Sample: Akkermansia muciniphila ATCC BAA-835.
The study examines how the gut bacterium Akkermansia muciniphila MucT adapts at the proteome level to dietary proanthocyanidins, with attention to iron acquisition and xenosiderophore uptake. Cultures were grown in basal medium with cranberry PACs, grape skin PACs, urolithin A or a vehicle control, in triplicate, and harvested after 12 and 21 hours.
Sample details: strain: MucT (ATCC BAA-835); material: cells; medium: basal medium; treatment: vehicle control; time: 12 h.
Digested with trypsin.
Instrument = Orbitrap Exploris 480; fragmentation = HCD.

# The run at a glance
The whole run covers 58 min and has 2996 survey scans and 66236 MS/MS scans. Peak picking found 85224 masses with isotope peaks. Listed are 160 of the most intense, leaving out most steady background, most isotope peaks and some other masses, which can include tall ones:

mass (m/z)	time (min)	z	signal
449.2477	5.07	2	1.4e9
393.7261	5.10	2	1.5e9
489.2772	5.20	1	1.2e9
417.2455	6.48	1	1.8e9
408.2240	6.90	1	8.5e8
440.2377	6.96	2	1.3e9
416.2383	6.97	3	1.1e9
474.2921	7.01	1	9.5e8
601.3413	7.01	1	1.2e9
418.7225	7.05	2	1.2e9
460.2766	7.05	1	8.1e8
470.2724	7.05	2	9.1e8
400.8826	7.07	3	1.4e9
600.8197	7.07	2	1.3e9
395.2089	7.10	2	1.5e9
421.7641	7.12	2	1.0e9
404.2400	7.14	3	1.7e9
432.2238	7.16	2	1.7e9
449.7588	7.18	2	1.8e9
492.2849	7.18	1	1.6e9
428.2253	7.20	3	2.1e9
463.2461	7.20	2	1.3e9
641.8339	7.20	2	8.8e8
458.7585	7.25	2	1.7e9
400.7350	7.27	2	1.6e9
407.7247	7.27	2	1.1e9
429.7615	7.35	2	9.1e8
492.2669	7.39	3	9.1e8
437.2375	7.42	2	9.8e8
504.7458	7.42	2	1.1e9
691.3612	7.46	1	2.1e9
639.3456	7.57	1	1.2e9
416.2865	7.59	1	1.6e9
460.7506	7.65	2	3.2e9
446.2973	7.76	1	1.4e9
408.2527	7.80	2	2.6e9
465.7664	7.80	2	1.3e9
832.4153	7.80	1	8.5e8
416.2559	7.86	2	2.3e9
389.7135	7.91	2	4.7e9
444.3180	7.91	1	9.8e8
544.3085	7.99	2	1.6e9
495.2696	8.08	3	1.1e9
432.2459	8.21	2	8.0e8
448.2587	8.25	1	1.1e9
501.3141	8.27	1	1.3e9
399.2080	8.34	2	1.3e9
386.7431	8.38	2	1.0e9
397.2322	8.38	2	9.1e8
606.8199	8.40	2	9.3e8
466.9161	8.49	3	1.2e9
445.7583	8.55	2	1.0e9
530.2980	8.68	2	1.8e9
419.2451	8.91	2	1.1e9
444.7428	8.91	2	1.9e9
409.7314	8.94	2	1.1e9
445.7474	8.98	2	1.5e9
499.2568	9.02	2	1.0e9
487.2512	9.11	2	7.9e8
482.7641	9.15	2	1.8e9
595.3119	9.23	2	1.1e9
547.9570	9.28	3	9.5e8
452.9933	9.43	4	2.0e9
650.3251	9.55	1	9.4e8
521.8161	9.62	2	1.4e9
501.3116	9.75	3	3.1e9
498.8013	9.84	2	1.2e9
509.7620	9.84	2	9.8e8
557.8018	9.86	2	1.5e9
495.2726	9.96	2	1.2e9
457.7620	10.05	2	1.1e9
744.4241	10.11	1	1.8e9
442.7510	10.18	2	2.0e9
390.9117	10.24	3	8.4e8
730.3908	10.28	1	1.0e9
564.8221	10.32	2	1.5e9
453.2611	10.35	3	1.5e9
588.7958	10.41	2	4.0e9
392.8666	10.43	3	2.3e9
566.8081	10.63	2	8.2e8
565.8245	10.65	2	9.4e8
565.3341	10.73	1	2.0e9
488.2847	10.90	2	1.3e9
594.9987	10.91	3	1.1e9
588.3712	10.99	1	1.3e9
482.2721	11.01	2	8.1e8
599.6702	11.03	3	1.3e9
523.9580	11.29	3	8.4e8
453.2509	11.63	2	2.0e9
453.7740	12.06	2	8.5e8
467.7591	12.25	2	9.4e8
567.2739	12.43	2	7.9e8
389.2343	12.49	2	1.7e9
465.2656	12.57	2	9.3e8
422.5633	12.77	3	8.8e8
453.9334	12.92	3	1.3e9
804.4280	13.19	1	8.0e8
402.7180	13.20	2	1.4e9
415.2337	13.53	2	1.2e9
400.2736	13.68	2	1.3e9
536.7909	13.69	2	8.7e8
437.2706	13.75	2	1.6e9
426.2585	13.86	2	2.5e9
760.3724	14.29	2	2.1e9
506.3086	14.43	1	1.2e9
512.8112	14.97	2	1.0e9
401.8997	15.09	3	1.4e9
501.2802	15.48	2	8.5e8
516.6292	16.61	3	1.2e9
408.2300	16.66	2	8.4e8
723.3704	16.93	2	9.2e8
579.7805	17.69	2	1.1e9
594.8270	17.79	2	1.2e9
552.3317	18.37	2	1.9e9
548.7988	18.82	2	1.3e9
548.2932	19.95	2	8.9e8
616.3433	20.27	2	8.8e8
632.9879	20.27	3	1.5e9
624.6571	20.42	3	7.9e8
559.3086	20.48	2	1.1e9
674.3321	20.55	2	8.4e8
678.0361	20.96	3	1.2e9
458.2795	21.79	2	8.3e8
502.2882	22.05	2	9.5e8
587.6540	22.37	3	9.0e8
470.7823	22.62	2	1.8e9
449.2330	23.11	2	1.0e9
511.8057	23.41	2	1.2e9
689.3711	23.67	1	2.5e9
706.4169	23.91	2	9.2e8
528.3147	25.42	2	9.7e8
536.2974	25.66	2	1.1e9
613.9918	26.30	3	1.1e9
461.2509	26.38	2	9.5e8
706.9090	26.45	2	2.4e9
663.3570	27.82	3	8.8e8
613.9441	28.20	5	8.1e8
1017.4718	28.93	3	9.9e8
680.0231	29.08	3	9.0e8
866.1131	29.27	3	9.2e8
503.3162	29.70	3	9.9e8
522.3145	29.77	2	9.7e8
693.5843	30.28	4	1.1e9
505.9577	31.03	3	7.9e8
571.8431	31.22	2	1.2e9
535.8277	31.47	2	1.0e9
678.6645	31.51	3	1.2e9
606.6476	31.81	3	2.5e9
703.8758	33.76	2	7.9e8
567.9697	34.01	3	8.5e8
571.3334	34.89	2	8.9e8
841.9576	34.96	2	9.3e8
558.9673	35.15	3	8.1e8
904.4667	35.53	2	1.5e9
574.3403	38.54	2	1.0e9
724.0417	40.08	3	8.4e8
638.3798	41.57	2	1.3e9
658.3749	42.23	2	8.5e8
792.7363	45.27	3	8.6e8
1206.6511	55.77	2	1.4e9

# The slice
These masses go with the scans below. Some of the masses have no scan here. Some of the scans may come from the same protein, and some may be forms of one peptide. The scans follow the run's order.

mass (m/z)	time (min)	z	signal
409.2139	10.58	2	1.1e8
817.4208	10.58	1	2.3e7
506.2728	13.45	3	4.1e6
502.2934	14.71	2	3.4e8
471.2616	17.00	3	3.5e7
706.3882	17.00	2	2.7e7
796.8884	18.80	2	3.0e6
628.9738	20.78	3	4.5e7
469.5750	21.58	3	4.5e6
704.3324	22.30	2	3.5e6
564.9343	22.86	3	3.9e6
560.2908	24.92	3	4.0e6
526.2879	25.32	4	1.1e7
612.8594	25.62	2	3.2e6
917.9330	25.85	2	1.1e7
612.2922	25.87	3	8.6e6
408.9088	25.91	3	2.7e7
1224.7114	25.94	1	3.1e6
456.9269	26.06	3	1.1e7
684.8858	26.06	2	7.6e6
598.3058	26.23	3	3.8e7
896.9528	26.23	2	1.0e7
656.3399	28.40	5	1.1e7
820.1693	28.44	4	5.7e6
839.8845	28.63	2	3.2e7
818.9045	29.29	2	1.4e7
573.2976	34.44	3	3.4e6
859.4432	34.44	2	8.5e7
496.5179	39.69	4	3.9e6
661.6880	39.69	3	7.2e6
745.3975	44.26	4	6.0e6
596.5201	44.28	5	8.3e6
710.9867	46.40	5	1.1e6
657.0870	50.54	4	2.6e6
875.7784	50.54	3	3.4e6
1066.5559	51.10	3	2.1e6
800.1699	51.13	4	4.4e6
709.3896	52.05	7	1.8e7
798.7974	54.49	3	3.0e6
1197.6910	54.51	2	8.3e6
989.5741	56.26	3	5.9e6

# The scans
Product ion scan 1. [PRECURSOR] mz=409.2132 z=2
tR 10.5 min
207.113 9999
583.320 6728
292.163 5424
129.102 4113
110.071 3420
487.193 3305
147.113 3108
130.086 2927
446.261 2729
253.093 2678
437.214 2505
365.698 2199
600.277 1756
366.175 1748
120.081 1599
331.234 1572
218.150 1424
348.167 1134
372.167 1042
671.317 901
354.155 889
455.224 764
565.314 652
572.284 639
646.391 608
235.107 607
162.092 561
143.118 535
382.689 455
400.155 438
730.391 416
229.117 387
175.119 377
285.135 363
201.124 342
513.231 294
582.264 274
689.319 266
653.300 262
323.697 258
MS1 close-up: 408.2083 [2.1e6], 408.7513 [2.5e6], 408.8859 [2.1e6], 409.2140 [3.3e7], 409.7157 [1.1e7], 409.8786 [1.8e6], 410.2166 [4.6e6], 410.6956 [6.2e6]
Proposed sequence: SFHDLAK
Confidence in the match: near certain
Other candidates: none found
Protein: ADP-L-glycero-D-manno-heptose-6-epimerase (hldD, B2UQ57)
Matched peaks:
110.071,H immonium
120.081,F immonium
129.102,y1-18
130.086,y1-17
147.113,y1
201.124,y2-17
207.113,a2
218.150,y2
229.117,internal DL
235.107,b2
253.093,internal HD
285.135,internal FH
292.163,y5(2+)
331.234,y3
354.155,b3-18
365.698,y6(2+)
366.175,internal HDL
372.167,b3
437.214,internal HDLA
446.261,y4
487.193,b4
565.314,y5-18
572.284,a5
582.264,b5-18
583.320,y5
600.277,b5
653.300,b6-18
671.317,b6
730.391,y6

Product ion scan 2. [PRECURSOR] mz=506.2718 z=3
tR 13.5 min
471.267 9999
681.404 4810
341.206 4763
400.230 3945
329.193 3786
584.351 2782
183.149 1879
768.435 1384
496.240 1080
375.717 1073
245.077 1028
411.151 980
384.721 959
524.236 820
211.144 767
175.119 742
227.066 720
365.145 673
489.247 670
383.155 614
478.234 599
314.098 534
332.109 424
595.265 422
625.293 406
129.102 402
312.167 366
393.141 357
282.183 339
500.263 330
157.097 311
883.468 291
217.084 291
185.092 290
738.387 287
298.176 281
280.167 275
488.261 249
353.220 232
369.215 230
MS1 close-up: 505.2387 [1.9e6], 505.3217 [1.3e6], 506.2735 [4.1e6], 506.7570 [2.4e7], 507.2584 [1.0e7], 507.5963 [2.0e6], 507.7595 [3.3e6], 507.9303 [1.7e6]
Proposed sequence: unassigned

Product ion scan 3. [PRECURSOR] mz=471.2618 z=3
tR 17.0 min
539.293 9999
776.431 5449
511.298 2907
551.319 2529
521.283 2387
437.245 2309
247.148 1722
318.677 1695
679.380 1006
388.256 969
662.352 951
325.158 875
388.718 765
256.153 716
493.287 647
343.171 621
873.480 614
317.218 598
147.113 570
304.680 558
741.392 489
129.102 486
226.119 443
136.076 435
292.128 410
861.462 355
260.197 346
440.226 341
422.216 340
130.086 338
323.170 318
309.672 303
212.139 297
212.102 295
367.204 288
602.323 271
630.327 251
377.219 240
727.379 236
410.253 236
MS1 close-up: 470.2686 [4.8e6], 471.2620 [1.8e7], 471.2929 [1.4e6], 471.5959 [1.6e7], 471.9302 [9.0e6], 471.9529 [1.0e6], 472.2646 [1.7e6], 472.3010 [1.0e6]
Proposed sequence: EGRPVPPQYAGLK
Confidence in the match: near certain
Other candidates: none found
Protein: ADP-L-glycero-D-manno-heptose-6-epimerase (hldD, B2UQ57)
Matched peaks:
129.102,y1-18
130.086,y1-17
136.076,Y immonium
147.113,y1
212.102,b4-17(2+)
226.119,internal PQ
260.197,y2
292.128,internal QY
309.672,b6-18(2+)
317.218,y3
318.677,b6(2+)
323.170,internal PPQ
325.158,b3-18
343.171,b3
367.204,b7(2+)
388.256,y4
388.718,y7(2+)
410.253,internal GRPV
422.216,b4-18
437.245,y8(2+)
440.226,b4
511.298,a5
521.283,b5-18
539.293,b5
551.319,y5
630.327,internal PQYAGL
662.352,y6-17
679.380,y6
776.431,y7
861.462,b8
873.480,y8

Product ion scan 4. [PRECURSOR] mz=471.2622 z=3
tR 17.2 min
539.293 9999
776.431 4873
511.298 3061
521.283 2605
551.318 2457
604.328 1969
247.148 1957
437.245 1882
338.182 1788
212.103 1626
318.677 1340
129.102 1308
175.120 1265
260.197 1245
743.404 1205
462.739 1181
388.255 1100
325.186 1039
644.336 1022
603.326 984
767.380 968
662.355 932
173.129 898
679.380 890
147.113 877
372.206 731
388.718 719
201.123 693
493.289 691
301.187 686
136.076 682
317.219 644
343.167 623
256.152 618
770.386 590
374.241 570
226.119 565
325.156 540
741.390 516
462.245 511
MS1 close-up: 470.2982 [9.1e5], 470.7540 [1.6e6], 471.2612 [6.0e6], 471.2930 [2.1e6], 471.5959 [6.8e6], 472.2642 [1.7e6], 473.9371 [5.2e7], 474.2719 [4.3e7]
The same precursor as scan 3 and at about the same time. Shared peaks include scan 3's y2, y3, y4, y5, y6, y7, y7(2+) and y8(2+).
Proposed sequence: EGRPVPPQYAGLK
Confidence in the match: near certain
Other candidates: none found
Protein: ADP-L-glycero-D-manno-heptose-6-epimerase (hldD, B2UQ57)
Matched peaks:
129.102,y1-18
136.076,Y immonium
147.113,y1
212.103,b4-17(2+)
226.119,internal PQ
260.197,y2
317.219,y3
318.677,b6(2+)
388.255,y4
388.718,y7(2+)
437.245,y8(2+)
511.298,a5
521.283,b5-18
539.293,b5
551.318,y5
662.355,y6-17
679.380,y6
776.431,y7

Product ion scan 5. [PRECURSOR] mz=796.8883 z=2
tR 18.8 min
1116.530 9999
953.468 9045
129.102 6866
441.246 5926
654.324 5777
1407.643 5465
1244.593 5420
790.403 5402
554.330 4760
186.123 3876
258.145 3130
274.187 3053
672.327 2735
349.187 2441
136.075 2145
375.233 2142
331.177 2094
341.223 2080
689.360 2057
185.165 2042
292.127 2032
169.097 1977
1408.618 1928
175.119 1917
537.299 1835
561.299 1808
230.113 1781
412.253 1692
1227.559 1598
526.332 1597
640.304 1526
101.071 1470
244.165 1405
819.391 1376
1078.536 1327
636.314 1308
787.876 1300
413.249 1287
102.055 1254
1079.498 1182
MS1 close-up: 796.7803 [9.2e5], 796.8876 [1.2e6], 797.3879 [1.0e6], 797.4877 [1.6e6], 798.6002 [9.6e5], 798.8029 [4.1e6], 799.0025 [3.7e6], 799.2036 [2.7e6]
Proposed sequence: GKYQYYTQADLSR
Confidence in the match: near certain
Other candidates: none found
Protein: ADP-L-glycero-D-manno-heptose-6-epimerase (hldD, B2UQ57)
Matched peaks:
101.071,Q immonium
136.075,Y immonium
169.097,b2-17
175.119,y1
186.123,b2
230.113,internal TQ
292.127,internal YQ
331.177,b3-18
349.187,b3
375.233,y3
561.299,y5
640.304,b5
672.327,y6-17
689.360,y6
787.876,p-18(2+)
790.403,y7
953.468,y8
1116.530,y9
1227.559,y10-17
1244.593,y10
1407.643,y11

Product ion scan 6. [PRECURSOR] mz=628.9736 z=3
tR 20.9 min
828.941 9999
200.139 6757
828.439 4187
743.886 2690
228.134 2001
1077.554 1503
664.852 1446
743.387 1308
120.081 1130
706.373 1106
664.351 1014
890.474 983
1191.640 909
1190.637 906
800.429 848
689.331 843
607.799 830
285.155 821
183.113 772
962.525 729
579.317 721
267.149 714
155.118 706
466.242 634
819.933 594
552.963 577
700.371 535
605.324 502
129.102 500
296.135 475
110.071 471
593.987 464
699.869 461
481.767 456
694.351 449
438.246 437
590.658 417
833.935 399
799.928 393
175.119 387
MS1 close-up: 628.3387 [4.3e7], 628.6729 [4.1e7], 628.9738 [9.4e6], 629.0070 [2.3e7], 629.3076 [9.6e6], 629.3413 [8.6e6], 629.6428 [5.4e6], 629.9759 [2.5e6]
Proposed sequence: FFNVYGPNEYHKGGQK
Confidence in the match: toss-up
Other candidates: none found
Protein: ADP-L-glycero-D-manno-heptose-6-epimerase (hldD, B2UQ57), if the peptide is right
Matched peaks:
110.071,H immonium
120.081,F immonium
129.102,y1-18
267.149,a2
607.799,y11(2+)
689.331,y12(2+)
Probable second peptide in the scan: NIGISAHIDAGKTTLSER (3+), giving y1 175.119, b2 228.134, b3 285.155, y5 605.324, y6 706.373, y9 962.525, y10 1077.554, y11 1190.637

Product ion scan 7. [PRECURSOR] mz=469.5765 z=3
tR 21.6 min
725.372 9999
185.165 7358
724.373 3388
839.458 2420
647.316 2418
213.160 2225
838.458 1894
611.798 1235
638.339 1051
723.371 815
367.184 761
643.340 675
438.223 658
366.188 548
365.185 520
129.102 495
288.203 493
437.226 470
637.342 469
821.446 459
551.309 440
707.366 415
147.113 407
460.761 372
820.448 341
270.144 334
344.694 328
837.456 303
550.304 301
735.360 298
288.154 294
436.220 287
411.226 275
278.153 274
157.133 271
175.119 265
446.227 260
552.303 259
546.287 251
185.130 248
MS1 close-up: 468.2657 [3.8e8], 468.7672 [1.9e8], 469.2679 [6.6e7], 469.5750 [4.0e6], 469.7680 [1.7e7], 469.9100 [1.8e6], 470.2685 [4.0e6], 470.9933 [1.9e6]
Proposed sequence: IAYREMPEELR
Confidence in the match: very likely
Other candidates: none found
Protein: ADP-L-glycero-D-manno-heptose-6-epimerase (hldD, B2UQ57)
Matched peaks:
157.133,a2
175.119,y1
185.130,b2
288.203,y2
546.287,y4
611.798,y9(2+)
643.340,y5
647.316,y10(2+)

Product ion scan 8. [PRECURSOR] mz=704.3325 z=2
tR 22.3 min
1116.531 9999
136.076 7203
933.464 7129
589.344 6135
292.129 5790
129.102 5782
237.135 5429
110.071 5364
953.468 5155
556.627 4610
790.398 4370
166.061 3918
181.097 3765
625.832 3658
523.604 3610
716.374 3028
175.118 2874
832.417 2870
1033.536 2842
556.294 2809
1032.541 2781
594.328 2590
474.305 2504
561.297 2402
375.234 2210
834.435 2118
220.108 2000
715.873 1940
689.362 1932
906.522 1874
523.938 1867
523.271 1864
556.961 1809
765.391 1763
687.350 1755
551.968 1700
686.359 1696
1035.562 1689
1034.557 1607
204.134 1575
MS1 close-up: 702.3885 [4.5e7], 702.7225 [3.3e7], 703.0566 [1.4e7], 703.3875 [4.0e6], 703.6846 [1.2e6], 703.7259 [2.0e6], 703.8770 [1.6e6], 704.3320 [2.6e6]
Against scan 5, the neutral mass is about 185.11 Da lighter. The peaks in common include that scan's y1, y3, y5, y6, y7, y8 and y9.
Proposed sequence: YQYYTQADLSR
Confidence in the match: near certain
Other candidates: none found
Protein: ADP-L-glycero-D-manno-heptose-6-epimerase (hldD, B2UQ57)
Matched peaks:
136.076,Y immonium
175.118,y1
292.129,b2
375.234,y3
561.297,y5
689.362,y6
790.398,y7
953.468,y8
1116.531,y9

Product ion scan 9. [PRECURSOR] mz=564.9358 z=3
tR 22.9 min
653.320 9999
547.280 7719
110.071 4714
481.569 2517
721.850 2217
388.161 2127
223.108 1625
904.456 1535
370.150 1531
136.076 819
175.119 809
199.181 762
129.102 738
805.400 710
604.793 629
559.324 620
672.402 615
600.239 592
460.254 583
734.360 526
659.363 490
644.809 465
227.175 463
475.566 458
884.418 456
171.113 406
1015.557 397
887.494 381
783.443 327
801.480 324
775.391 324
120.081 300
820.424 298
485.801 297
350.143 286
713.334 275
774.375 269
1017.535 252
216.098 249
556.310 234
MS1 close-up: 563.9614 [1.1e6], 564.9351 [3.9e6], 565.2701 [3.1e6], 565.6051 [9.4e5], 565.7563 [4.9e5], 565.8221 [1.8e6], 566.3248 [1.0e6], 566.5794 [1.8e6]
Proposed sequence: SYHPDYRDGWQLR
Confidence in the match: near certain
Other candidates: none found
Protein: ADP-L-glycero-D-manno-heptose-6-epimerase (hldD, B2UQ57)
Matched peaks:
110.071,H immonium
136.076,Y immonium
175.119,y1
223.108,a2
350.143,internal HPD
370.150,b3-18
388.161,b3
481.569,y11(3+)
547.280,y8(2+)
600.239,b5
604.793,y9(2+)
644.809,y10-17(2+)
653.320,y10(2+)
659.363,y5
713.334,y11-17(2+)
721.850,y11(2+)

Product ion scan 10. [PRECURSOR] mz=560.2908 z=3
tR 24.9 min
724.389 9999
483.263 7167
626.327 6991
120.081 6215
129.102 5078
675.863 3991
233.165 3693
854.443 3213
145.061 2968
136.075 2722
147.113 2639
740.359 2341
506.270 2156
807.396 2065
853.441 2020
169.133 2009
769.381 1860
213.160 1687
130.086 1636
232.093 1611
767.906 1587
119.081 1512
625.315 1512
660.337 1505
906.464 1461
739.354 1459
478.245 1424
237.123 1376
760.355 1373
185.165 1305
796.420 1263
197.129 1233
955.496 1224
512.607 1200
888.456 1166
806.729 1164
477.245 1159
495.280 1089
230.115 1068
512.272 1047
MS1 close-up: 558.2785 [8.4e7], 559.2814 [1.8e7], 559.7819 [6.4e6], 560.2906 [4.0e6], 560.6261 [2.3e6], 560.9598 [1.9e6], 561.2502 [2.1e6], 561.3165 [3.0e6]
Proposed sequence: SGSPVFDKLRNEAMK
Confidence in the match: near certain
Other candidates: none found
Protein: Thioredoxin family protein (Amuc_0852, B2UQF0)
Matched peaks:
120.081,F immonium
129.102,y1-18
130.086,y1-17
145.061,b2
147.113,y1
169.133,internal PV-28
197.129,internal PV
232.093,b3
483.263,y12(3+)
495.280,y8(2+)
512.272,y13(3+)
512.607,y13(3+) isotope
626.327,y10(2+)
675.863,y11(2+)
724.389,y12(2+)
767.906,y13(2+)
796.420,y14(2+)

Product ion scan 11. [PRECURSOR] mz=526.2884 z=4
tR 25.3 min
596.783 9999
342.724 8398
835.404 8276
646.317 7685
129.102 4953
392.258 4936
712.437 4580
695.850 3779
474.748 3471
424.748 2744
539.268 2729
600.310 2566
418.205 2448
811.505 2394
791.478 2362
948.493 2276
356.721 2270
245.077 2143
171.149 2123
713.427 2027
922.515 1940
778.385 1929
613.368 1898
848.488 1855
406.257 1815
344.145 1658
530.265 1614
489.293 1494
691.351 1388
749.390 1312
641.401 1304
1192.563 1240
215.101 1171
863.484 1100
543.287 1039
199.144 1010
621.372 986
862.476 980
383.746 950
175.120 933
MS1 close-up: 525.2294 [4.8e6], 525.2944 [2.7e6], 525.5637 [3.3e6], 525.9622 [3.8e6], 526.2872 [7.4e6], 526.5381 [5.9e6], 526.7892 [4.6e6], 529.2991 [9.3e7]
Proposed sequence: AGKKDLVVVDELGSSDKWR
Confidence in the match: near certain
Other candidates: none found
Protein: ADP-L-glycero-D-manno-heptose-6-epimerase (hldD, B2UQ57)
Matched peaks:
171.149,internal VV-28
175.120,y1
199.144,internal VV
215.101,internal VD
245.077,internal DE
344.145,internal VDE
356.721,b7(2+)
406.257,b8(2+)
418.205,y7(2+)
474.748,y8(2+)
489.293,y3
530.265,y9-18(2+)
539.268,y9(2+)
596.783,y10(2+)
613.368,b6
646.317,y11(2+)
691.351,y5
695.850,y12(2+)
712.437,b7
778.385,y6
811.505,b8
835.404,y7
862.476,b17-18(2+)
948.493,y8
1192.563,y10

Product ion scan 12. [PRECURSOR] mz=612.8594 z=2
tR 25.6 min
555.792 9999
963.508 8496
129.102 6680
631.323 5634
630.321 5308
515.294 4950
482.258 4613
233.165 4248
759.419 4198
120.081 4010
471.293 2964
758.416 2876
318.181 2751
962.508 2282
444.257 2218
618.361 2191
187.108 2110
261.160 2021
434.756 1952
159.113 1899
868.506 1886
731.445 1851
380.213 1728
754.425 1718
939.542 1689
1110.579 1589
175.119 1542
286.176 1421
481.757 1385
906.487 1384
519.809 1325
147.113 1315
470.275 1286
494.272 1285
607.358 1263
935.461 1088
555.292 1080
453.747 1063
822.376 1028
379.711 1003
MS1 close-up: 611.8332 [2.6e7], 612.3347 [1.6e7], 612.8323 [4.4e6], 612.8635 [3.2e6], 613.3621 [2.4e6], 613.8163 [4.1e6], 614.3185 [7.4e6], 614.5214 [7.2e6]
Proposed sequence: SVVAHIFPQVK
Confidence in the match: near certain
Other candidates: none found
Protein: ADP-L-glycero-D-manno-heptose-6-epimerase (hldD, B2UQ57)
Matched peaks:
120.081,F immonium
129.102,y1-18
147.113,y1
159.113,a2
187.108,b2
286.176,b3
434.756,y7(2+)
470.275,y8(2+)
471.293,y4
481.757,b9-17(2+)
494.272,b5
519.809,y9(2+)
607.358,b6
618.361,y5
731.445,y6
754.425,b7
868.506,y7
939.542,y8
962.508,b9-17

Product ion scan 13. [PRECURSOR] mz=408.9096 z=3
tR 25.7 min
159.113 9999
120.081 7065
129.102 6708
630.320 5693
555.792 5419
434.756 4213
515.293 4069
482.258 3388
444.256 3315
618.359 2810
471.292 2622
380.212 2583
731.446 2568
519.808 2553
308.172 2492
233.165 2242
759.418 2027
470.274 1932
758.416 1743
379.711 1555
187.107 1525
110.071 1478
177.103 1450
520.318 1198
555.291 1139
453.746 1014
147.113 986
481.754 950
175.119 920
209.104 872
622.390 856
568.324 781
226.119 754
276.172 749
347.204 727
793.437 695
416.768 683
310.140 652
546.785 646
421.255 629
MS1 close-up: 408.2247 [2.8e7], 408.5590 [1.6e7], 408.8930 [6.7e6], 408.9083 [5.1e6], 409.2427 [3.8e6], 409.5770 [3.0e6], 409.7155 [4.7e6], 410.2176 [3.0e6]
Same neutral mass as scan 12, in a different charge state and at about the same time. Shared peaks include scan 12's b2, y1, y4, y5, y6, y7(2+), y8(2+) and y9(2+).
Proposed sequence: SVVAHIFPQVK
Confidence in the match: near certain
Other candidates: none found
Protein: ADP-L-glycero-D-manno-heptose-6-epimerase (hldD, B2UQ57)
Matched peaks:
110.071,H immonium
120.081,F immonium
129.102,y1-18
147.113,y1
159.113,a2
187.107,b2
209.104,internal AH
226.119,internal PQ
308.172,internal VAH
421.255,internal VAHI
434.756,y7(2+)
470.274,y8(2+)
471.292,y4
481.754,b9-17(2+)
519.808,y9(2+)
618.359,y5
731.446,y6
Probable second peptide in the scan: IFGFKDAPTAR (3+), giving y1 175.119, y3 347.204, y4 444.256, y5 515.293, y6 630.320, y7 758.416

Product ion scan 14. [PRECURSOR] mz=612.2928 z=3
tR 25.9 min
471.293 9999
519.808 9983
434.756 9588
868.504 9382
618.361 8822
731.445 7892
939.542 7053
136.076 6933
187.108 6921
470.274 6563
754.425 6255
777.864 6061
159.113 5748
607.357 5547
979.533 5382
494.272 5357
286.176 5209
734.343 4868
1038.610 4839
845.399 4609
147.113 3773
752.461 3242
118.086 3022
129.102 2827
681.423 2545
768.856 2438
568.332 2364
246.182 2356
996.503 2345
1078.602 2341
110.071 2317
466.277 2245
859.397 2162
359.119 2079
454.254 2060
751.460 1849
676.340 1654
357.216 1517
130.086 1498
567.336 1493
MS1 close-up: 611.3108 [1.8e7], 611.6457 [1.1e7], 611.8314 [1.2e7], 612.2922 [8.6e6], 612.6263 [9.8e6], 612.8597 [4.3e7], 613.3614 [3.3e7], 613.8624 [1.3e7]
Proposed sequence: RYVQEYLDREDSYV
Confidence in the match: very likely
Other candidates: none found
Protein: ADP-L-glycero-D-manno-heptose-6-epimerase (hldD, B2UQ57)
Matched peaks:
118.086,y1
136.076,Y immonium
676.340,b5
734.343,b11(2+)
768.856,b12-18(2+)
777.864,b12(2+)
859.397,b13(2+)
Probable second peptide in the scan: SVVAHIFPQVK (2+), giving y1 147.113, b2 187.108, y2 246.182, b3 286.176, b4 357.216, y4 471.293, b5 494.272, b6 607.357, y5 618.361, y6 731.445, b7 754.425, y7 868.504, y8 939.542, b9 979.533, y9 1038.610, b10 1078.602

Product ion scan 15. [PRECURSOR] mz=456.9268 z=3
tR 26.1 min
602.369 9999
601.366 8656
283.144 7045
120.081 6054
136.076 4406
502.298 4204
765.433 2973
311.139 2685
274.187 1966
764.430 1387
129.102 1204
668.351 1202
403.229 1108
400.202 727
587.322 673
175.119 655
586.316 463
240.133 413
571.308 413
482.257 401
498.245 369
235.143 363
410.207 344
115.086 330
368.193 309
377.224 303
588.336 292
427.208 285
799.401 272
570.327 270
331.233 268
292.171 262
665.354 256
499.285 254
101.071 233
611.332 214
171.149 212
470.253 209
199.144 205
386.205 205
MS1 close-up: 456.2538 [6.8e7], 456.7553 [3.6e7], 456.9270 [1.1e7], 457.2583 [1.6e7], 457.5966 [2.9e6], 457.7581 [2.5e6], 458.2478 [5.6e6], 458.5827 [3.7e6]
Proposed sequence: AAFHALGLQEKIA
Confidence in the match: very likely
Other candidates: none found
Protein: ADP-L-glycero-D-manno-heptose-6-epimerase (hldD, B2UQ57)
Matched peaks:
101.071,Q immonium
115.086,a2
120.081,F immonium
331.233,y3
427.208,b4
470.253,a5
498.245,b5
570.327,y5-18
571.308,y5-17
588.336,y5
611.332,b6
668.351,b7

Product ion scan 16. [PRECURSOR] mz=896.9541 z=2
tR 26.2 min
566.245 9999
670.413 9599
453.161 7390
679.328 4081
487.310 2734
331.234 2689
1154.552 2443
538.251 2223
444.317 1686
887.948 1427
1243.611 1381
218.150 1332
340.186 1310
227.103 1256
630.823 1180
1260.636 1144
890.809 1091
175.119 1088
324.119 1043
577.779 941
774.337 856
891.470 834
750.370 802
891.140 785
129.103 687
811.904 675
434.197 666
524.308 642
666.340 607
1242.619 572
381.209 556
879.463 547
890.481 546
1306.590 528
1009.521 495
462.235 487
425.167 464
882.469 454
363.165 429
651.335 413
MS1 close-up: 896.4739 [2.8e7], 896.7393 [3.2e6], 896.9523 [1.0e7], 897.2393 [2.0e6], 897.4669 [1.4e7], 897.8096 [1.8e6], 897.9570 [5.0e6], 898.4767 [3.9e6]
Proposed sequence: VAGYAAPMTSLEDGVRR
Confidence in the match: very likely
Other candidates: none found
Protein: ADP-L-glycero-D-manno-heptose-6-epimerase (hldD, B2UQ57)
Matched peaks:
175.119,y1
462.235,b5
487.310,y4
630.823,y11(2+)
666.340,y12(2+)
811.904,y15(2+)
887.948,p-18(2+)
1242.619,y11-18
1243.611,y11-17
1260.636,y11
1306.590,b13

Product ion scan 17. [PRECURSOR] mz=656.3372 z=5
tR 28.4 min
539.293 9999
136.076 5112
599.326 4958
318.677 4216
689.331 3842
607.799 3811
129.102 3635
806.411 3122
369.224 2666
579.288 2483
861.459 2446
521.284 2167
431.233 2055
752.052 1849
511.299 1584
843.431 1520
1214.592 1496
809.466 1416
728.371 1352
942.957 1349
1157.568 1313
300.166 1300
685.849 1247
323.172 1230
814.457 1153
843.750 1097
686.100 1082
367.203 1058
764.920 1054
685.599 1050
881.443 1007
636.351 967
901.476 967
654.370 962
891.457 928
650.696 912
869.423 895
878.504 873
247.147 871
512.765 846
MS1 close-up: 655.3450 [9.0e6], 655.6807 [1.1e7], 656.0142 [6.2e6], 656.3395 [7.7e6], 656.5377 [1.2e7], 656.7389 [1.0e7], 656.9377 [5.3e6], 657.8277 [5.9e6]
Against scan 3, this peptide measures about 1865.89 Da heavier. The peaks in common include scan 3's b5, b6(2+), b7(2+) and b8.
Proposed sequence: EGRPVPPQYAGLKFFNVYGPNEYHKGGQK
Confidence in the match: very likely
Other candidates: none found
Protein: ADP-L-glycero-D-manno-heptose-6-epimerase (hldD, B2UQ57)
Matched peaks:
129.102,y1-18
136.076,Y immonium
318.677,b6(2+)
323.172,internal PPQ
367.203,b7(2+)
431.233,b8(2+)
511.299,a5
512.765,b9(2+)
521.284,b5-18
539.293,b5
579.288,y10(2+)
607.799,y11(2+)
636.351,b6
654.370,y6
689.331,y12(2+)
728.371,y19(3+)
752.052,y20(3+)
806.411,y21(3+)
861.459,b8
869.423,y15(2+)
881.443,y23(3+)
901.476,b16(2+)
942.957,y16(2+)
1157.568,y10
1214.592,y11

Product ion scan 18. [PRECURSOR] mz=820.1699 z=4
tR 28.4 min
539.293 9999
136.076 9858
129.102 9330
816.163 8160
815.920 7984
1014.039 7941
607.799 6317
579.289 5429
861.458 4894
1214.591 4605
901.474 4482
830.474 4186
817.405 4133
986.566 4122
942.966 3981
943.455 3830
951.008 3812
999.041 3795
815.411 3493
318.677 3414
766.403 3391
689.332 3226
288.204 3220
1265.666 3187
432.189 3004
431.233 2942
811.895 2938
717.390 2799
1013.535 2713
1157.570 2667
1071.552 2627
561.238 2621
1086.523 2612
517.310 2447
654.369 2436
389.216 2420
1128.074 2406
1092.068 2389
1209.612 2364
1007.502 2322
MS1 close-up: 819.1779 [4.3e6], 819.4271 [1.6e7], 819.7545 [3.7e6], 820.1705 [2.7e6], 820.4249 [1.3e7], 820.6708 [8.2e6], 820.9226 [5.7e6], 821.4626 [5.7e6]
The same neutral mass as scan 17, at another charge and at about the same time. The peaks in common include scan 17's b8(2+), b16(2+), y6, y10, y10(2+), y11, y11(2+) and y12(2+).
Proposed sequence: EGRPVPPQYAGLKFFNVYGPNEYHKGGQK
Confidence in the match: very likely
Other candidates: none found
Protein: ADP-L-glycero-D-manno-heptose-6-epimerase (hldD, B2UQ57)
Matched peaks:
129.102,y1-18
136.076,Y immonium
318.677,b6(2+)
389.216,y4
431.233,b8(2+)
432.189,internal YGPN
517.310,y5
539.293,b5
579.289,y10(2+)
607.799,y11(2+)
654.369,y6
689.332,y12(2+)
815.920,p-17(4+)
861.458,b8
901.474,b16(2+)
951.008,b17(2+)
1007.502,b9-17
1157.570,y10
1214.591,y11
1265.666,b12

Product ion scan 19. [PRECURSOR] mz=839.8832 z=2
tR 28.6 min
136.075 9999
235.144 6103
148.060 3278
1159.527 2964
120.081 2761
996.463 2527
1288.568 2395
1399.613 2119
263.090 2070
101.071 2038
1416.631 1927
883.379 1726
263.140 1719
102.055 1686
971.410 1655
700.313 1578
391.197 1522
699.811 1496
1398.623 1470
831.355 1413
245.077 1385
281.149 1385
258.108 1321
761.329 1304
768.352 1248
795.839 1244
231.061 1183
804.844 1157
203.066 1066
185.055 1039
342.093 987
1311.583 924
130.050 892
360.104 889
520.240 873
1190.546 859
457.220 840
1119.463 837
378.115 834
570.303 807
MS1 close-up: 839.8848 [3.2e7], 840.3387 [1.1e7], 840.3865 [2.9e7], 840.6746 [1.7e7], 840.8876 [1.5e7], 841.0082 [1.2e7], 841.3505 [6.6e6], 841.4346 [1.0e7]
Proposed sequence: YVQEYLDREDSYV
Confidence in the match: near certain
Other candidates: none found
Protein: ADP-L-glycero-D-manno-heptose-6-epimerase (hldD, B2UQ57)
Matched peaks:
101.071,Q immonium
102.055,E immonium
136.075,Y immonium
185.055,internal DS-18
203.066,internal DS
235.144,a2
245.077,internal ED
258.108,internal QE
263.140,b2
281.149,y2
391.197,b3
520.240,b4
699.811,b11(2+)
700.313,b11(2+) isotope
768.352,y6
883.379,y7
996.463,y8
1159.527,y9
1288.568,y10
1311.583,b10
1398.623,b11
1399.613,y11-17
1416.631,y11
Probable second peptide in the scan: FTAHLDKDFDSEDSAFDAEDDE (3+), giving y1 148.060, y3 378.115, b4 457.220, b5 570.303, b10 1190.546

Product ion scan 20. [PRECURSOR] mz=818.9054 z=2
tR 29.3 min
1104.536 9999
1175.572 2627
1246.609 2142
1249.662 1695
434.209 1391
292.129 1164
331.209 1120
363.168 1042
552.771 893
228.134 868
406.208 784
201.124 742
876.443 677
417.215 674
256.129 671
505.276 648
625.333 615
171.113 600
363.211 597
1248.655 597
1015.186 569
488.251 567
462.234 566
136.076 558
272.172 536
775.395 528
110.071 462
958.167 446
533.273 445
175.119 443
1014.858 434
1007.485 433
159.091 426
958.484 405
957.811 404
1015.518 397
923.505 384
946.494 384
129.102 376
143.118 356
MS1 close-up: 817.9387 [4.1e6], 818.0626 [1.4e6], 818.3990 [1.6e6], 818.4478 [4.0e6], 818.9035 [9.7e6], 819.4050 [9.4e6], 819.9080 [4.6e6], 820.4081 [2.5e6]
Against scan 16, this peptide measures about 156.10 Da lighter. Recurring here: scan 16's b5 and y1. Shifted by that mass, divided by the ion's charge: scan 16's y4 to 331.209 (y3 here), y11 to 1104.536 (y10 here), y11(2+) to 552.771 (y10(2+) here).
Proposed sequence: VAGYAAPMTSLEDGVR
Confidence in the match: near certain
Other candidates: none found
Protein: ADP-L-glycero-D-manno-heptose-6-epimerase (hldD, B2UQ57)
Matched peaks:
136.076,Y immonium
143.118,a2
171.113,b2
175.119,y1
201.124,internal SL
228.134,b3
292.129,internal AGY
331.209,y3
363.168,internal AGYA
462.234,b5
505.276,a6
533.273,b6
552.771,y10(2+)
775.395,y7
876.443,y8
1007.485,y9
1104.536,y10
1175.572,y11
1246.609,y12

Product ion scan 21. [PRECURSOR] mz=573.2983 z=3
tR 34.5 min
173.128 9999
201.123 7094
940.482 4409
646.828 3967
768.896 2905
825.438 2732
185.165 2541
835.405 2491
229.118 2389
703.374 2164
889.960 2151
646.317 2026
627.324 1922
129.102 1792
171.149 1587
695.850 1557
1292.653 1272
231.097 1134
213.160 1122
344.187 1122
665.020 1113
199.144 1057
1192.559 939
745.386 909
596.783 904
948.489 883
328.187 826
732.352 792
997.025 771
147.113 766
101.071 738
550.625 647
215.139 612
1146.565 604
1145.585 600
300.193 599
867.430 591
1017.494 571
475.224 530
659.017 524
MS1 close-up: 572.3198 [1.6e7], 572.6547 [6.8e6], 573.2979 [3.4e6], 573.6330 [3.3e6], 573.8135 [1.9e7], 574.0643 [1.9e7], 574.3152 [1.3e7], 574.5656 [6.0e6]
Compared with scan 11, the neutral mass is about 384.25 Da lighter. Recurring here: that scan's y7, y8, y10, y10(2+), y11(2+) and y12(2+). Shifted by that mass: that scan's b6 to 229.118 (b2 here), b7 to 328.187 (b3 here).
Proposed sequence: DLVVVDELGSSDKWR
Confidence in the match: near certain
Other candidates: none found
Protein: ADP-L-glycero-D-manno-heptose-6-epimerase (hldD, B2UQ57)
Matched peaks:
201.123,a2
229.118,b2
300.193,a3
328.187,b3
596.783,y10(2+)
646.317,y11(2+)
695.850,y12(2+)
745.386,y13(2+)
835.405,y7
948.489,y8
1192.559,y10

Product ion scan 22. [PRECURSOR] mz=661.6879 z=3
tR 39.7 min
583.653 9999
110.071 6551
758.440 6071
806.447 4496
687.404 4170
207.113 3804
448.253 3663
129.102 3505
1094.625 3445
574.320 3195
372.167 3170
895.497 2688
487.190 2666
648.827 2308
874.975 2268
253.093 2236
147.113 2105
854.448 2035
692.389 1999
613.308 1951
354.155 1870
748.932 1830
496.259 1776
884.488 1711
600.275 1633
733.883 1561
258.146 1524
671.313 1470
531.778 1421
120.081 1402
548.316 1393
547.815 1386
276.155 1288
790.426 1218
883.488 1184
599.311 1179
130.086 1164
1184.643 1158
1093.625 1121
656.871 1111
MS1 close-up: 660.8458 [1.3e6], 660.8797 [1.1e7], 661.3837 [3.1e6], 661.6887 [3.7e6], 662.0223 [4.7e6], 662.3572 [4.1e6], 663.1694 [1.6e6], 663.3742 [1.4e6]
Compared with scan 1, this peptide measures about 1165.63 Da heavier. Shared peaks include that scan's b3, b4, b5, b6 and y1. Moved by the same mass, divided by the ion's charge: scan 1's y5(2+) to 874.975 (y16(2+) here).
Proposed sequence: SFHDLAKAAFHALGLQEK
Confidence in the match: near certain
Other candidates: none found
Protein: ADP-L-glycero-D-manno-heptose-6-epimerase (hldD, B2UQ57)
Matched peaks:
110.071,H immonium
120.081,F immonium
129.102,y1-18
130.086,y1-17
147.113,y1
207.113,a2
253.093,internal HD
258.146,y2-18
276.155,y2
354.155,b3-18
372.167,b3
448.253,y8(2+)
487.190,b4
574.320,y5
583.653,y16(3+)
600.275,b5
613.308,b11(2+)
648.827,b12(2+)
656.871,y12(2+)
671.313,b6
687.404,y6
692.389,y13(2+)
733.883,b14(2+)
748.932,y14(2+)
758.440,y7
790.426,b15(2+)
806.447,y15(2+)
854.448,b16(2+)
874.975,y16(2+)
895.497,y8
1184.643,y11

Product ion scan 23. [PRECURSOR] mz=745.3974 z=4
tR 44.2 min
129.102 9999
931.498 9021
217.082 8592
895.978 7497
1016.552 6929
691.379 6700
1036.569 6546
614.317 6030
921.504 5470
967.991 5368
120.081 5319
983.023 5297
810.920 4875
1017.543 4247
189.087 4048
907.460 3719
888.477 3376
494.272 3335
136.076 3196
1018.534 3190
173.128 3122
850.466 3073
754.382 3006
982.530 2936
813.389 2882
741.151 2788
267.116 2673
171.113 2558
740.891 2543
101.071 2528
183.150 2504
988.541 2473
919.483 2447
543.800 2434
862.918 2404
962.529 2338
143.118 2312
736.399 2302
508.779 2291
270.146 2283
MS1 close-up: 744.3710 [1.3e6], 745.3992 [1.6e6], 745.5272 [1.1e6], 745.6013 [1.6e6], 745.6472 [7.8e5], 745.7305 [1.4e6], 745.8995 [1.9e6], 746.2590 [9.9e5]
Proposed sequence: SEVDKYGKPLAGIIEETWAEFSRKPK
Confidence in the match: very likely
Other candidates: none found
Protein: Thioredoxin family protein (Amuc_0852, B2UQF0)
Matched peaks:
120.081,F immonium
129.102,y1-18
136.076,Y immonium
143.118,internal GI-28
171.113,internal GI
189.087,a2
217.082,b2
614.317,b12-18(2+)
691.379,y18(3+)
740.891,p-18(4+)
741.151,p-17(4+)
754.382,y12(2+)
810.920,y13(2+)
888.477,y23(3+)
895.978,y15(2+)
907.460,b8
921.504,y24(3+)
931.498,y16(2+)
962.529,y8
1036.569,y18(2+)

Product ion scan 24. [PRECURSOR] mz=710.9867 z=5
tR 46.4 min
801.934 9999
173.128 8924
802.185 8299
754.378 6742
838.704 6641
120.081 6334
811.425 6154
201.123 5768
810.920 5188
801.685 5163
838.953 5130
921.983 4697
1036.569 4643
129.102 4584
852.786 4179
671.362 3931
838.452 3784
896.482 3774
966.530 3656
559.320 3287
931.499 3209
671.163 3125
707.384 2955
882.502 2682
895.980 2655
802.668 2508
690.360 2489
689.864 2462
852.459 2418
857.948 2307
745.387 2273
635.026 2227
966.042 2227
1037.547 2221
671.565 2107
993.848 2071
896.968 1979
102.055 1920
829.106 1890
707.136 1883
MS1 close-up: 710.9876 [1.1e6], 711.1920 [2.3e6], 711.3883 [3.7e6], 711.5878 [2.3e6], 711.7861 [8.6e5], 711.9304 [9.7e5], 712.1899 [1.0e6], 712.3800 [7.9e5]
Against scan 23, this peptide measures about 572.34 Da heavier. Recurring here: that scan's y12(2+), y13(2+), y15(2+), y16(2+) and y18(2+).
Proposed sequence: SLFPKSEVDKYGKPLAGIIEETWAEFSRKPK
Confidence in the match: toss-up
Other candidates: none found
Protein: Thioredoxin family protein (Amuc_0852, B2UQF0), if the peptide is right
Matched peaks:
102.055,E immonium
120.081,F immonium
129.102,y1-18
173.128,a2
201.123,b2
689.864,y11(2+)
690.360,y11(2+) isotope
707.384,p-18(5+)
754.378,y12(2+)
810.920,y13(2+)
811.425,y13(2+) isotope
895.980,y15(2+)
896.482,y15(2+) isotope
931.499,y16(2+)
966.042,b18(2+)
1036.569,y18(2+)

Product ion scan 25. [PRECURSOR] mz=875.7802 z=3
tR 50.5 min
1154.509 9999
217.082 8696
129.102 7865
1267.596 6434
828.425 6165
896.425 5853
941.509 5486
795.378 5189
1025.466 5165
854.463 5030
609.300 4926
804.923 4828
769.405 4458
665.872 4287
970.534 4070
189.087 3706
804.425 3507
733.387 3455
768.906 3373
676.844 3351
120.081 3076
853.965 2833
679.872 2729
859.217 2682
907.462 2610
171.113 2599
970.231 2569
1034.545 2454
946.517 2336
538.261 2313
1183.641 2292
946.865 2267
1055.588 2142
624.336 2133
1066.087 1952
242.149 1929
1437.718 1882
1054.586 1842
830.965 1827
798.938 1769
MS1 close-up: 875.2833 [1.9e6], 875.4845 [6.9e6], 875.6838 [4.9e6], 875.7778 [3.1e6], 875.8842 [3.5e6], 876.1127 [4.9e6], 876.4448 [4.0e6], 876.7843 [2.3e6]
Proposed sequence: SEVDKYGKPLAGIIEETWAEFSR
Confidence in the match: very likely
Other candidates: none found
Protein: Thioredoxin family protein (Amuc_0852, B2UQF0)
Matched peaks:
120.081,F immonium
171.113,internal GI
189.087,a2
217.082,b2
242.149,internal LAG
538.261,y4
609.300,y5
679.872,b13(2+)
795.378,y6
896.425,y7
1025.466,y8
1154.509,y9
1267.596,y10

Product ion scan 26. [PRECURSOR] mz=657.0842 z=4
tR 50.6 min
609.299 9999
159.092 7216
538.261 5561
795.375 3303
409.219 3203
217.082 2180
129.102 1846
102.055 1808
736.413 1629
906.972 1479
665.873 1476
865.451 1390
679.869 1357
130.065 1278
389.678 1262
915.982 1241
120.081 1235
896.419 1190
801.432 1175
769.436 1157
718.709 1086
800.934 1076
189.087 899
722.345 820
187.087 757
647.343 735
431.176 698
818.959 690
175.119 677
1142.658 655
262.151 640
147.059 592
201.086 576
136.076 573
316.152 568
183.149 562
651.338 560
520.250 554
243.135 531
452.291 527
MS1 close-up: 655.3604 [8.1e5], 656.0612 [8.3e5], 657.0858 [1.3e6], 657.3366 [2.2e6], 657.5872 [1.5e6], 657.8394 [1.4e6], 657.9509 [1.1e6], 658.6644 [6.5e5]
Same neutral mass as scan 25, in a different charge state and at about the same time. Recurring here: scan 25's b2, b13(2+), y4, y5, y6 and y7.
Proposed sequence: SEVDKYGKPLAGIIEETWAEFSR
Confidence in the match: near certain
Other candidates: none found
Protein: Thioredoxin family protein (Amuc_0852, B2UQF0)
Matched peaks:
102.055,E immonium
120.081,F immonium
136.076,Y immonium
159.092,W immonium
175.119,y1
189.087,a2
201.086,internal AE
217.082,b2
243.135,internal IE
262.151,y2
316.152,b3
389.678,y6-17(2+)
409.219,y3
431.176,b4
520.250,y4-18
538.261,y4
609.299,y5
679.869,b13(2+)
736.413,b14(2+)
795.375,y6
800.934,b15(2+)
801.432,b15(2+) isotope
865.451,b16(2+)
896.419,y7
906.972,b17-18(2+)
915.982,b17(2+)

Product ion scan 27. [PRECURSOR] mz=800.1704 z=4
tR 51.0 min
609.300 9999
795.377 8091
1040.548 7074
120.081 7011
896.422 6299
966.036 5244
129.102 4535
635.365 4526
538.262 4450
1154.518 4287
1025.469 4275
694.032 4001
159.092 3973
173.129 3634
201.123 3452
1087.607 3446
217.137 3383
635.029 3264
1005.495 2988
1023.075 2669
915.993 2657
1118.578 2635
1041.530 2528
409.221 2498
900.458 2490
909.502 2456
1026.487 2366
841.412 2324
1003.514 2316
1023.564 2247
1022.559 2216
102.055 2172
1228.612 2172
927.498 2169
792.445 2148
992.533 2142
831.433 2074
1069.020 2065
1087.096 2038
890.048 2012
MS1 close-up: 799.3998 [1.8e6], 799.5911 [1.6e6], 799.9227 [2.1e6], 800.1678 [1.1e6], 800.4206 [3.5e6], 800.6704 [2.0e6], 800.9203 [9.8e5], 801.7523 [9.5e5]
Against scan 25, the neutral mass is about 572.33 Da heavier. The peaks in common include that scan's y4, y5, y6, y7, y8 and y9. Moved by the same mass, divided by the ion's charge: that scan's b13(2+) to 966.036 (b18(2+) here).
Proposed sequence: SLFPKSEVDKYGKPLAGIIEETWAEFSR
Confidence in the match: very likely
Other candidates: none found
Protein: Thioredoxin family protein (Amuc_0852, B2UQF0)
Matched peaks:
102.055,E immonium
120.081,F immonium
159.092,W immonium
173.129,a2
201.123,b2
409.221,y3
538.262,y4
609.300,y5
795.377,y6
896.422,y7
909.502,b17(2+)
966.036,b18(2+)
1003.514,b9
1025.469,y8
1087.096,b20(2+)
1087.607,b20(2+) isotope
1154.518,y9

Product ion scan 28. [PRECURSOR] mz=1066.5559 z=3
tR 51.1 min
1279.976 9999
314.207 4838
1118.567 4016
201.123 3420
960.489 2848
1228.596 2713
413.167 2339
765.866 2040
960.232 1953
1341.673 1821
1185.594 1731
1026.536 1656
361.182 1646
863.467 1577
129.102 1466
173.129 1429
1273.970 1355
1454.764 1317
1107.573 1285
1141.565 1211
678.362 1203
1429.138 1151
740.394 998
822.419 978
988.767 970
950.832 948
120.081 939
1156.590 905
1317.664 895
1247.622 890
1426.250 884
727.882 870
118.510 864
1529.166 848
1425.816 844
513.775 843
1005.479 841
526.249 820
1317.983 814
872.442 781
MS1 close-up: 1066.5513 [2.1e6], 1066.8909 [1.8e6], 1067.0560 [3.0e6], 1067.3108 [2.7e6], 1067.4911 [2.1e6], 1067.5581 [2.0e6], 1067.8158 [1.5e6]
Proposed sequence: SLFPKSEVDKYGKPLAGIIEETWAEFSR
Confidence in the match: toss-up
Other candidates: none found
Protein: Thioredoxin family protein (Amuc_0852, B2UQF0), if the peptide is right
Matched peaks:
120.081,F immonium
173.129,a2
201.123,b2
740.394,b13(2+)
950.832,y25(3+)

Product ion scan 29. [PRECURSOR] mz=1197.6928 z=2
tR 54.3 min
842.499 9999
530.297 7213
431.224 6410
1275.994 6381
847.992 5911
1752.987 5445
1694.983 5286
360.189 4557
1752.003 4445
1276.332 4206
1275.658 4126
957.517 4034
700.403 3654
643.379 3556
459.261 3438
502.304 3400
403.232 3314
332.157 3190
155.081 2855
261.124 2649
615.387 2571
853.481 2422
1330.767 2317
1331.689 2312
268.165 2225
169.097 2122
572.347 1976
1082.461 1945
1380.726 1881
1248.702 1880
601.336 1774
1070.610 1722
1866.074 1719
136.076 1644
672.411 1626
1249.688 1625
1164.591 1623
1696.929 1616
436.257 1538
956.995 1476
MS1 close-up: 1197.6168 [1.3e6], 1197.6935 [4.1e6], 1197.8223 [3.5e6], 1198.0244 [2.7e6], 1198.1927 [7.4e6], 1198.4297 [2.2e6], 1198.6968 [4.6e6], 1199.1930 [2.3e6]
Proposed sequence: APYVVLGPPAVFIIDPVSGELIK
Confidence in the match: very likely
Other candidates: none found
Protein: Thioredoxin family protein (Amuc_0852, B2UQF0)
Matched peaks:
136.076,Y immonium
155.081,internal GP
169.097,b2
261.124,internal PY
268.165,internal LGP
332.157,b3
360.189,internal PYV
403.232,a4
431.224,b4
459.261,internal PYVV
502.304,a5
530.297,b5
572.347,internal PYVVL
615.387,a6
643.379,b6
672.411,a7
700.403,b7
842.499,y8
847.992,y16(2+)
957.517,y9
1070.610,y10
1330.767,y12
1694.983,y16
1752.003,y17

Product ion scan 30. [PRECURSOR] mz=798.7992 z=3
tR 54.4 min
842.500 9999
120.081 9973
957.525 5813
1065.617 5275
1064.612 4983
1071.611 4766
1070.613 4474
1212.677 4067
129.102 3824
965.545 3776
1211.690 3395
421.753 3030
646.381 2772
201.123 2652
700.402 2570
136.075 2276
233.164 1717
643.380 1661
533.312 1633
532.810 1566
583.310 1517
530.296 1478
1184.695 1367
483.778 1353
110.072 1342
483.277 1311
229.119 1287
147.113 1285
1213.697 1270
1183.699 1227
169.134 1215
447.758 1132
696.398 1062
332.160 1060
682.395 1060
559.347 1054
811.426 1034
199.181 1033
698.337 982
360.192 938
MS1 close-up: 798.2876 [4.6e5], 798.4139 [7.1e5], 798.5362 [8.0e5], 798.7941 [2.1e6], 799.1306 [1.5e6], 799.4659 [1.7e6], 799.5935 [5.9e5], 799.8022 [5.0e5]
Same neutral mass as scan 29, at another charge and at about the same time. Recurring here: scan 29's b3, b5, b6, b7, y8, y9 and y10.
Proposed sequence: APYVVLGPPAVFIIDPVSGELIK
Confidence in the match: near certain
Other candidates: none found
Protein: Thioredoxin family protein (Amuc_0852, B2UQF0)
Matched peaks:
120.081,F immonium
129.102,y1-18
136.075,Y immonium
147.113,y1
201.123,internal ID-28
229.119,internal ID
332.160,b3
360.192,internal PYV
421.753,y8(2+)
530.296,b5
559.347,y5
583.310,internal PVSGEL
643.380,b6
646.381,y6
682.395,b7-18
700.402,b7
842.500,y8
957.525,y9
965.545,b10
1064.612,b11
1065.617,b11 isotope
1070.613,y10
1071.611,y10 isotope
1183.699,y11
1184.695,y11 isotope
1211.690,b12

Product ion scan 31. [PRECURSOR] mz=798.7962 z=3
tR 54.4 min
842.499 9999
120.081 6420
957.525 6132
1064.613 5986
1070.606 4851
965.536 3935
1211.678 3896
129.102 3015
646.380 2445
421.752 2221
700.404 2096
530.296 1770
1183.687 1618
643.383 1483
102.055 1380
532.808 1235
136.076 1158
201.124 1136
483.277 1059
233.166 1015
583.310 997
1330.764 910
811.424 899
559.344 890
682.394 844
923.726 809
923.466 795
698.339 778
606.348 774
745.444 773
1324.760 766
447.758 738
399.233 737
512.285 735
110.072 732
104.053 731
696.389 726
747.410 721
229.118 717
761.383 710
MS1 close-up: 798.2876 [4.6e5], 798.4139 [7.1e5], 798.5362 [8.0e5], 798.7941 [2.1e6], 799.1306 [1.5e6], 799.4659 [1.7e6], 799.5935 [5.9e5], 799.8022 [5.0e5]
The same neutral mass as scan 29, at another charge and at about the same time. The peaks in common include that scan's b5, b6, b7, y8, y9, y10 and y12.
Proposed sequence: APYVVLGPPAVFIIDPVSGELIK
Confidence in the match: very likely
Other candidates: none found
Protein: Thioredoxin family protein (Amuc_0852, B2UQF0)
Matched peaks:
102.055,E immonium
120.081,F immonium
129.102,y1-18
136.076,Y immonium
201.124,internal ID-28
229.118,internal ID
421.752,y8(2+)
512.285,b5-18
530.296,b5
559.344,y5
583.310,internal PVSGEL
643.383,b6
646.380,y6
682.394,b7-18
700.404,b7
745.444,y7
842.499,y8
957.525,y9
965.536,b10
1064.613,b11
1070.606,y10
1183.687,y11
1211.678,b12
1324.760,b13
1330.764,y12

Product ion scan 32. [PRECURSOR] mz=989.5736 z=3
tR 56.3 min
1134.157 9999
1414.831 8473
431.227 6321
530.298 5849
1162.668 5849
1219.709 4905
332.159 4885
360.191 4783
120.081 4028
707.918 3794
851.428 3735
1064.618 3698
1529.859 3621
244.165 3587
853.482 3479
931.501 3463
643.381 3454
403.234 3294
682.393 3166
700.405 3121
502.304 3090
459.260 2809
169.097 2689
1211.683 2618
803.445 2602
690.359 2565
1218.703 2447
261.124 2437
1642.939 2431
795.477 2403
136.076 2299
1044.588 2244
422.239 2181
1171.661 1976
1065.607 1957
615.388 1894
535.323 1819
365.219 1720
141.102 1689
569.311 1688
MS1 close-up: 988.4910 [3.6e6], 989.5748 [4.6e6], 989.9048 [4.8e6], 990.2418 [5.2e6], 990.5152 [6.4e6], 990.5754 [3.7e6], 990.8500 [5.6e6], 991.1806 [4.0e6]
Against scan 30, the neutral mass is about 572.32 Da heavier. Shared peaks include scan 30's b3, b5, b6, b7, b11 and b12. Moved by the same mass, divided by the ion's charge: that scan's y6 to 1218.703 (y11 here), y8 to 1414.831 (y13 here), y8(2+) to 707.918 (y13(2+) here), y9 to 1529.859 (y14 here), y10 to 1642.939 (y15 here).
Proposed sequence: APYVVLGPPAVFIIDPVSGELIKSLFPK
Confidence in the match: very likely
Other candidates: none found
Protein: Thioredoxin family protein (Amuc_0852, B2UQF0)
Matched peaks:
120.081,F immonium
136.076,Y immonium
141.102,a2
169.097,b2
244.165,y2
261.124,internal PY
332.159,b3
360.191,internal PYV
365.219,internal LGPP
403.234,a4
431.227,b4
459.260,internal PYVV
502.304,a5
530.298,b5
615.388,a6
643.381,b6
682.393,b7-18
700.405,b7
707.918,y13(2+)
1064.618,b11
1134.157,y21(2+)
1162.668,y22(2+)
1211.683,b12
1218.703,y11
1414.831,y13
1529.859,y14
1642.939,y15

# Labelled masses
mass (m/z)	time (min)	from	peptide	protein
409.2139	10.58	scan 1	SFHDLAK	hldD
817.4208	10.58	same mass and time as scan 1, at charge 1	SFHDLAK	hldD
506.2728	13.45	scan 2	unassigned	-
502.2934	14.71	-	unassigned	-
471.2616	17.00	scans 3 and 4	EGRPVPPQYAGLK	hldD
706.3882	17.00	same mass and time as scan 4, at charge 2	EGRPVPPQYAGLK	hldD
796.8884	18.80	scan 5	GKYQYYTQADLSR	hldD
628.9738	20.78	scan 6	FFNVYGPNEYHKGGQK (uncertain)	hldD, if the peptide is right
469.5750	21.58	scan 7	IAYREMPEELR	hldD
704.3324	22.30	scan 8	YQYYTQADLSR	hldD
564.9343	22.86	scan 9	SYHPDYRDGWQLR	hldD
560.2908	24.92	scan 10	SGSPVFDKLRNEAMK	Thioredoxin family protein (B2UQF0)
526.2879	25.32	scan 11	AGKKDLVVVDELGSSDKWR	hldD
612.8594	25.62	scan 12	SVVAHIFPQVK	hldD
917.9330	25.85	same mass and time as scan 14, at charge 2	RYVQEYLDREDSYV	hldD
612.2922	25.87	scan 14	RYVQEYLDREDSYV	hldD
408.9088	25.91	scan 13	SVVAHIFPQVK	hldD
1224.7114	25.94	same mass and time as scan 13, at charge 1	SVVAHIFPQVK	hldD
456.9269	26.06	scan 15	AAFHALGLQEKIA	hldD
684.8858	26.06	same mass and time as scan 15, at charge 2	AAFHALGLQEKIA	hldD
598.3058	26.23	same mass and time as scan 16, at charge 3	VAGYAAPMTSLEDGVRR	hldD
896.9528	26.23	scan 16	VAGYAAPMTSLEDGVRR	hldD
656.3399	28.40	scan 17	EGRPVPPQYAGLKFFNVYGPNEYHKGGQK	hldD
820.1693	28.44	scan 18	EGRPVPPQYAGLKFFNVYGPNEYHKGGQK	hldD
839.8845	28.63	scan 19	YVQEYLDREDSYV	hldD
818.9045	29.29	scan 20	VAGYAAPMTSLEDGVR	hldD
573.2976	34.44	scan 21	DLVVVDELGSSDKWR	hldD
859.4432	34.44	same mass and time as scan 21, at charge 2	DLVVVDELGSSDKWR	hldD
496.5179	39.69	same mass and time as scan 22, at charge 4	SFHDLAKAAFHALGLQEK	hldD
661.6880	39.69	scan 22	SFHDLAKAAFHALGLQEK	hldD
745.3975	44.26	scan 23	SEVDKYGKPLAGIIEETWAEFSRKPK	Thioredoxin family protein (B2UQF0)
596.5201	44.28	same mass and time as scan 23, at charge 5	SEVDKYGKPLAGIIEETWAEFSRKPK	Thioredoxin family protein (B2UQF0)
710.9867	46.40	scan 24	SLFPKSEVDKYGKPLAGIIEETWAEFSRKPK (uncertain)	Thioredoxin family protein (B2UQF0), if the peptide is right
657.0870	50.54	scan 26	SEVDKYGKPLAGIIEETWAEFSR	Thioredoxin family protein (B2UQF0)
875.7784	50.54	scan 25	SEVDKYGKPLAGIIEETWAEFSR	Thioredoxin family protein (B2UQF0)
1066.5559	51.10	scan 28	SLFPKSEVDKYGKPLAGIIEETWAEFSR (uncertain)	Thioredoxin family protein (B2UQF0), if the peptide is right
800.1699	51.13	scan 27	SLFPKSEVDKYGKPLAGIIEETWAEFSR	Thioredoxin family protein (B2UQF0)
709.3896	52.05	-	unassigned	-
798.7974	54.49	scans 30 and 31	APYVVLGPPAVFIIDPVSGELIK	Thioredoxin family protein (B2UQF0)
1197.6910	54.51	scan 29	APYVVLGPPAVFIIDPVSGELIK	Thioredoxin family protein (B2UQF0)
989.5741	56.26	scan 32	APYVVLGPPAVFIIDPVSGELIKSLFPK	Thioredoxin family protein (B2UQF0)

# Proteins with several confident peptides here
- Scans 1, 3, 4, 5, 7, 8, 9, 11, 12, 13, 14, 15, 16, 17, 18, 19, 20, 21 and 22: 16 peptides of ADP-L-glycero-D-manno-heptose-6-epimerase (hldD, B2UQ57). These scans cover residues 22-40, 160-199, 209-221, 255-296 and 299-328 of its 328 residues. Scan 6 may belong here too.
- Scans 10, 23, 25, 26, 27, 29, 30, 31 and 32: 6 peptides of Thioredoxin family protein (Amuc_0852, B2UQF0). These scans cover residues 45-59 and 137-190 of its 190 residues. Scans 24 and 28 may belong here too.